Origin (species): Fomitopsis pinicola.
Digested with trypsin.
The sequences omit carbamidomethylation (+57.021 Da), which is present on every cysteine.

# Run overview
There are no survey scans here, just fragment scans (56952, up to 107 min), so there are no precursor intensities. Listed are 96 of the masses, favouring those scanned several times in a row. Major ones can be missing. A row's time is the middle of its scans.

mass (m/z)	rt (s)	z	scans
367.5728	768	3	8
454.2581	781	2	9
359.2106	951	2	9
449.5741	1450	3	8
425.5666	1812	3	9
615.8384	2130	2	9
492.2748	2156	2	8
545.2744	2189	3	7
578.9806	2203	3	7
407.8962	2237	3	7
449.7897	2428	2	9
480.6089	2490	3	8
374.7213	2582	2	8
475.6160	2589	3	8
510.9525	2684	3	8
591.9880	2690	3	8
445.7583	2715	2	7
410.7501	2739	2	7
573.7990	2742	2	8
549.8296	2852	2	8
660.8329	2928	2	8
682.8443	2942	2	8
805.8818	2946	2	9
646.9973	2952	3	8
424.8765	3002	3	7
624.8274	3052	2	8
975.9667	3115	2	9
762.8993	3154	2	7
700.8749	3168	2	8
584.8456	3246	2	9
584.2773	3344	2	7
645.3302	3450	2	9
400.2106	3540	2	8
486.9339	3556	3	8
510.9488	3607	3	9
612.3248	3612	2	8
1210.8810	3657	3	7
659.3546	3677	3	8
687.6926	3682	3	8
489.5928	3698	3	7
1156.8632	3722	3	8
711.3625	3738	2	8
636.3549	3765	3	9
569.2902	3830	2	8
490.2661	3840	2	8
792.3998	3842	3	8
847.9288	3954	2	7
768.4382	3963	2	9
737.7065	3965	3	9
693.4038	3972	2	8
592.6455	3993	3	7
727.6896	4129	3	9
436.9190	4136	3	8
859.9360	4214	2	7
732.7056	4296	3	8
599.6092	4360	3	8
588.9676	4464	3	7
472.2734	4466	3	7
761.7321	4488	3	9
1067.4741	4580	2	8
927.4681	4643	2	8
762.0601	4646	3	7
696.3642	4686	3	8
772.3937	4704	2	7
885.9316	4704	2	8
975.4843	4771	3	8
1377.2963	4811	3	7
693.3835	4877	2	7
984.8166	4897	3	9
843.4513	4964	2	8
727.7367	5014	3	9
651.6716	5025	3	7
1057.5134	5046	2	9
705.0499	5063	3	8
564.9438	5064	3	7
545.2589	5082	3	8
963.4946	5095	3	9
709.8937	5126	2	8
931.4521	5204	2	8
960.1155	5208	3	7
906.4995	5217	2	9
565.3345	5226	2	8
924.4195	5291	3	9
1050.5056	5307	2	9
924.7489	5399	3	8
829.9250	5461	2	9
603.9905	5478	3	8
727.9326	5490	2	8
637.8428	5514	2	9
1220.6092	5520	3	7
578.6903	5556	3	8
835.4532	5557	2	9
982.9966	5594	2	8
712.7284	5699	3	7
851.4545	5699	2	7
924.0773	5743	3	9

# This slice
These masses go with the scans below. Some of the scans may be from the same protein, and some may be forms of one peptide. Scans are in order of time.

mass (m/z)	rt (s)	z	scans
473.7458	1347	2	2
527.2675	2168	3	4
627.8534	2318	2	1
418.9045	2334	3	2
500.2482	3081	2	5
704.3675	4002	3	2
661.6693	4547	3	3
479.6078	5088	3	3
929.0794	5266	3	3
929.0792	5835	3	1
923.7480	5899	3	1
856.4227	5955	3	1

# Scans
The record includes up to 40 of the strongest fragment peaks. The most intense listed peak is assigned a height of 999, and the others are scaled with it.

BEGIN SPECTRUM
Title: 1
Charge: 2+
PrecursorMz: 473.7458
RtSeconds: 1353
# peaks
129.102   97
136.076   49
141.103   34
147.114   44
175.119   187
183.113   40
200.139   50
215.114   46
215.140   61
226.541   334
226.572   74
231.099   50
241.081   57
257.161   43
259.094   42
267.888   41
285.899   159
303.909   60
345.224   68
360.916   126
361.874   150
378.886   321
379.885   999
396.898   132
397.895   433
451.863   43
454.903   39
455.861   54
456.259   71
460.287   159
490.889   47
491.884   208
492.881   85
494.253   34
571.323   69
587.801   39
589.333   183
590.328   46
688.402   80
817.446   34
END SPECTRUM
Proposed sequence: EEVESVVR, near certain, 99%
Annotation: {"175.119": "y1 +R", "460.287": "y4 +SVV", "589.333": "y5 +E", "688.402": "y6 +V", "817.446": "y7 +E", "259.094": "b2 +EE", "257.161": "y2-NH3", "571.323": "y5-H2O", "241.081": "b2-H2O", "231.099": "a2"}

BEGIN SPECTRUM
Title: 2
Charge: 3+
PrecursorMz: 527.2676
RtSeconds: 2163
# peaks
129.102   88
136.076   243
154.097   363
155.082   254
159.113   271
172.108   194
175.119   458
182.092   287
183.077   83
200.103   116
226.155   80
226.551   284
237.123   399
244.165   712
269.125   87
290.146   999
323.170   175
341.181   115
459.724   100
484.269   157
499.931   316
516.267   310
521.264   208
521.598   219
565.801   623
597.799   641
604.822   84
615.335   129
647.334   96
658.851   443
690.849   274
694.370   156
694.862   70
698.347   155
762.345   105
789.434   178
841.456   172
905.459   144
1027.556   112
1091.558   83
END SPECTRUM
Proposed sequence: QASVYLRPM(ox)IDDR, near certain, 99%
Annotation: {"175.119": "y1 +R", "290.146": "y2 +D", "762.345": "y6", "459.724": "y7²⁺ +R", "516.267": "y8²⁺ +L", "597.799": "y9²⁺ +Y", "647.334": "y10²⁺ +V", "690.849": "y11²⁺ +S", "200.103": "b2 +QA", "698.347": "y6-CH4SO", "484.269": "y8-CH4SO²⁺", "565.801": "y9-CH4SO²⁺", "615.335": "y10-CH4SO²⁺", "658.851": "y11-CH4SO²⁺", "182.092": "b2-H2O", "183.077": "b2-NH3", "269.125": "b3-H2O", "172.108": "a2", "521.264": "precursor-H2O³⁺", "521.598": "precursor-NH3³⁺", "136.076": "imm. Y"}

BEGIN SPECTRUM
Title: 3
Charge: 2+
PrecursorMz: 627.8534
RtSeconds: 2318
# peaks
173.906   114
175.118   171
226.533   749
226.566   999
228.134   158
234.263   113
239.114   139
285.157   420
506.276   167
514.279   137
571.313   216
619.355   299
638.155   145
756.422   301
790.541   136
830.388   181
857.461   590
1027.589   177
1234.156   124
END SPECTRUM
Proposed sequence: LNGITHITVMR, near certain, 99%
Annotation: {"175.118": "y1 +R", "506.276": "y4 +TVM", "619.355": "y5 +I", "756.422": "y6 +H", "857.461": "y7 +T", "1027.589": "y9 +GI", "571.313": "y10²⁺ +N", "228.134": "b2 +LN", "285.157": "b3 +G", "239.114": "TH internal"}

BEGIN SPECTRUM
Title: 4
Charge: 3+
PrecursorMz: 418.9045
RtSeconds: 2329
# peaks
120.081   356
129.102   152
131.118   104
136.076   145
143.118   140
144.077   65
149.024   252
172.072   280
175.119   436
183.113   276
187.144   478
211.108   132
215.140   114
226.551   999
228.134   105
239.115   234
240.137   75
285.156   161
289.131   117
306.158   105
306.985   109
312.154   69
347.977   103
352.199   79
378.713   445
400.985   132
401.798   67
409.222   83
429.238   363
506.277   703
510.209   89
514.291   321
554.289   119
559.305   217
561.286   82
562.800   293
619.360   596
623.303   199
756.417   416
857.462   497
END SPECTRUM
The same neutral mass as scan 3, at another charge and at about the same time. The peaks in common include that scan's b2, b3, y1, y4, y5, y6 and y7.
Proposed sequence: LNGITHITVMR, near certain, 99%
Annotation: {"175.119": "y1 +R", "306.158": "y2 +M", "506.277": "y4 +TV", "619.360": "y5 +I", "756.417": "y6 +H", "378.713": "y6²⁺", "857.462": "y7 +T", "429.238": "y7²⁺", "514.291": "y9²⁺ +GI", "228.134": "b2 +LN", "285.156": "b3 +G", "289.131": "y2-NH3", "562.800": "y10-NH3²⁺", "211.108": "b2-NH3", "144.077": "NG-CO internal", "172.072": "NG internal", "187.144": "IT-CO internal", "215.140": "IT internal", "239.115": "TH internal", "352.199": "ITH internal", "409.222": "GITH internal"}

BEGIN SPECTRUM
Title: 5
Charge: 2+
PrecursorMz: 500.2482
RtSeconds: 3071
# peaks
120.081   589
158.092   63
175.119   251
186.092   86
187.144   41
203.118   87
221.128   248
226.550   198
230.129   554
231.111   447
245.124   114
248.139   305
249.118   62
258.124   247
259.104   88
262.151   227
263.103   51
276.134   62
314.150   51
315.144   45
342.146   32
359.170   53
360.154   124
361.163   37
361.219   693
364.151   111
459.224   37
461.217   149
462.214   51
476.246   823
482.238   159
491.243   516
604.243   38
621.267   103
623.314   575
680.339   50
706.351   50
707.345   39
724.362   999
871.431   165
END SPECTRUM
Proposed sequence: QFTFDVSR, near certain, 99%
Annotation: {"175.119": "y1 +R", "262.151": "y2 +S", "361.219": "y3 +V", "476.246": "y4 +D", "623.314": "y5 +F", "724.362": "y6 +T", "871.431": "y7 +F", "276.134": "b2 +QF", "158.092": "y1-NH3", "245.124": "y2-NH3", "459.224": "y4-NH3", "706.351": "y6-H2O", "258.124": "b2-H2O", "359.170": "b3-H2O", "360.154": "b3-NH3", "621.267": "b5-H2O", "248.139": "a2", "491.243": "precursor-H2O²⁺", "263.103": "FD internal", "364.151": "TFD internal", "120.081": "imm. F"}

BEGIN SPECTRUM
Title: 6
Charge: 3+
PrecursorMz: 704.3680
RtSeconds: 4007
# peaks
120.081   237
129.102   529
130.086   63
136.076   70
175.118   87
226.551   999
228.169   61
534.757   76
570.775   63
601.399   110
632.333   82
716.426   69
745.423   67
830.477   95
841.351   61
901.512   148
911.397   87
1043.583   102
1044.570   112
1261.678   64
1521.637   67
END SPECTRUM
Proposed sequence: KVPDSHADFAAAANDLISIR, very likely, 90%
Annotation: {"175.118": "y1 +R", "601.399": "y5", "716.426": "y6 +D", "830.477": "y7 +N", "901.512": "y8 +A", "1043.583": "y10 +AA", "1261.678": "y12 +FA", "228.169": "b2 +KV", "534.757": "b10²⁺", "120.081": "imm. F"}

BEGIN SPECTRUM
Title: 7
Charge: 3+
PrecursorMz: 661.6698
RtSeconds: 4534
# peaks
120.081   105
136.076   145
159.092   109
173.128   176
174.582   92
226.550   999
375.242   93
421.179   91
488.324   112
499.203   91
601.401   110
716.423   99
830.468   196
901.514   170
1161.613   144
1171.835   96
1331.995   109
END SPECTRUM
Compared with scan 6, the neutral mass is about 128.09 Da lighter. Shared peaks include that scan's y5, y6, y7 and y8.
Proposed sequence: VPDSHADFAAAANDLISIR, very likely, 90%
Annotation: {"375.242": "y3 +SIR", "488.324": "y4 +I", "601.401": "y5 +L", "716.423": "y6 +D", "830.468": "y7 +N", "901.514": "y8 +A", "120.081": "imm. F"}

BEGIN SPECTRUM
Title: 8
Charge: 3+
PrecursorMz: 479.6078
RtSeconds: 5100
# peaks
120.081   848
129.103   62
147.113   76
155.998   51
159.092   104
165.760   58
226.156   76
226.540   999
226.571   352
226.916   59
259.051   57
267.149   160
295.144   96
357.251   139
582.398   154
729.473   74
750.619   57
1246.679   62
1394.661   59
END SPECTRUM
Proposed sequence: FFLNWFPKPLK, near certain, 99%
Annotation: {"147.113": "y1 +K", "357.251": "y3 +PL", "582.398": "y5 +PK", "729.473": "y6 +F", "295.144": "b2 +FF", "129.103": "y1-H2O", "267.149": "a2", "226.156": "PK internal", "120.081": "imm. F", "159.092": "imm. W"}

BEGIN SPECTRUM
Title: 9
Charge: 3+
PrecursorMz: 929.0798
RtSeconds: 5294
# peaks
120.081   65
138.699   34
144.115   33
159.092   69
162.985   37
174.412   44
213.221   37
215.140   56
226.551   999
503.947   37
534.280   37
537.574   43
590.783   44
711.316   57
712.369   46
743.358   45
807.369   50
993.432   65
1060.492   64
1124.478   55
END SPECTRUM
Proposed sequence: ELGENWSDKPNDYLMWVM(ox)DEAAR, toss-up, 60%
Annotation: {"807.369": "y7", "993.432": "y8 +W", "1124.478": "y9 +M", "1060.492": "y9-CH4SO", "711.316": "b6-H2O", "215.140": "a2", "159.092": "imm. W"}

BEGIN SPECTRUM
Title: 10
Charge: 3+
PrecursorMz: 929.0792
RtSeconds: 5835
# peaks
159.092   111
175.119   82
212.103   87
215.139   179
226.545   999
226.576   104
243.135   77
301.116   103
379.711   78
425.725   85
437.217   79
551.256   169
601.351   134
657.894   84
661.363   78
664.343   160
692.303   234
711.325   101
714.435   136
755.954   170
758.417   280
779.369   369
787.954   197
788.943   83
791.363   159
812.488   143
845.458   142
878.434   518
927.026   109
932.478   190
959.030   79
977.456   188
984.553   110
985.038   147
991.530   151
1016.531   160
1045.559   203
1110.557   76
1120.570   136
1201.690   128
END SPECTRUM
Proposed sequence: ELGENWSDKPNDYLM(ox)WVMDEAAR, toss-up, 60%
Annotation: {"175.119": "y1 +R", "692.303": "y6", "791.363": "y7 +V", "977.456": "y8 +W", "243.135": "b2 +EL", "215.139": "a2", "159.092": "imm. W"}

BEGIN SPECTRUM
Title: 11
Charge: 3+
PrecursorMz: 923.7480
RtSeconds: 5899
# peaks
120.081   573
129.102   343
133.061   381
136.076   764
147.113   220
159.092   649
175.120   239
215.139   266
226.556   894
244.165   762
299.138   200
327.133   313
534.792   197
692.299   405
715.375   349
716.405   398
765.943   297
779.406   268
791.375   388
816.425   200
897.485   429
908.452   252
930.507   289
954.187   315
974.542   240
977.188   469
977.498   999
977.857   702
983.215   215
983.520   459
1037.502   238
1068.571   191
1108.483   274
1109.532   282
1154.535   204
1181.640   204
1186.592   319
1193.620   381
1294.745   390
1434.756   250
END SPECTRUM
Proposed sequence: ELGENWSDKPNDYLMWVMDEAAR, toss-up, 60%
Annotation: {"175.120": "y1 +R", "692.299": "y6", "791.375": "y7 +V", "1108.483": "y9 +MW", "215.139": "a2", "136.076": "imm. Y", "159.092": "imm. W"}

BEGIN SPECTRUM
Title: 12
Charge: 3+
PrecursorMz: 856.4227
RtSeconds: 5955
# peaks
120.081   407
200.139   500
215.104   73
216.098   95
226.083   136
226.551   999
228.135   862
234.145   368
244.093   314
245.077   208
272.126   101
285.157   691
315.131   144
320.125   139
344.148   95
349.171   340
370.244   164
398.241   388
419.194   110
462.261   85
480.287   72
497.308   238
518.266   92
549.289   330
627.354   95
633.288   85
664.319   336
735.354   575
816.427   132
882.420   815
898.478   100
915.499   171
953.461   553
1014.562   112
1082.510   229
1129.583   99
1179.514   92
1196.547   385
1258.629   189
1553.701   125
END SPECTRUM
Proposed sequence: unknown

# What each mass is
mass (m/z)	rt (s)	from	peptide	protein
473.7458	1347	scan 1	EEVESVVR	Cytochrome P450 (S8F2E8)
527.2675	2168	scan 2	QASVYLRPM(ox)IDDR	Cytochrome P450 (S8F2E8)
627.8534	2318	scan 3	LNGITHITVMR	Cytochrome P450 (S8F2E8)
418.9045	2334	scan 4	LNGITHITVMR	Cytochrome P450 (S8F2E8)
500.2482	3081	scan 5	QFTFDVSR	Cytochrome P450 (S8F2E8)
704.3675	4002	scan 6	KVPDSHADFAAAANDLISIR	Cytochrome P450 (S8F2E8)
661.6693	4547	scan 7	VPDSHADFAAAANDLISIR	Cytochrome P450 (S8F2E8)
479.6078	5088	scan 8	FFLNWFPKPLK	Cytochrome P450 (S8F2E8)
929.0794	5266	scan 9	ELGENWSDKPNDYLMWVM(ox)DEAAR (uncertain)	Cytochrome P450 (S8F2E8), if the peptide is right
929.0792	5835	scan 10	ELGENWSDKPNDYLM(ox)WVMDEAAR (uncertain)	Cytochrome P450 (S8F2E8), if the peptide is right
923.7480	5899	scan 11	ELGENWSDKPNDYLMWVMDEAAR (uncertain)	Cytochrome P450 (S8F2E8), if the peptide is right
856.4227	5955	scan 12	unassigned	-

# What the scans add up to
- Scans 1, 2, 3, 4, 5, 6, 7 and 8: 7 peptides of Cytochrome P450 (FOMPIDRAFT_132141, S8F2E8, Fomitopsis schrenkii). These scans cover residues 90-109, 200-207, 210-220, 236-248, 322-329 and 354-364 of its 499 residues. Scans 9, 10 and 11 may belong here too.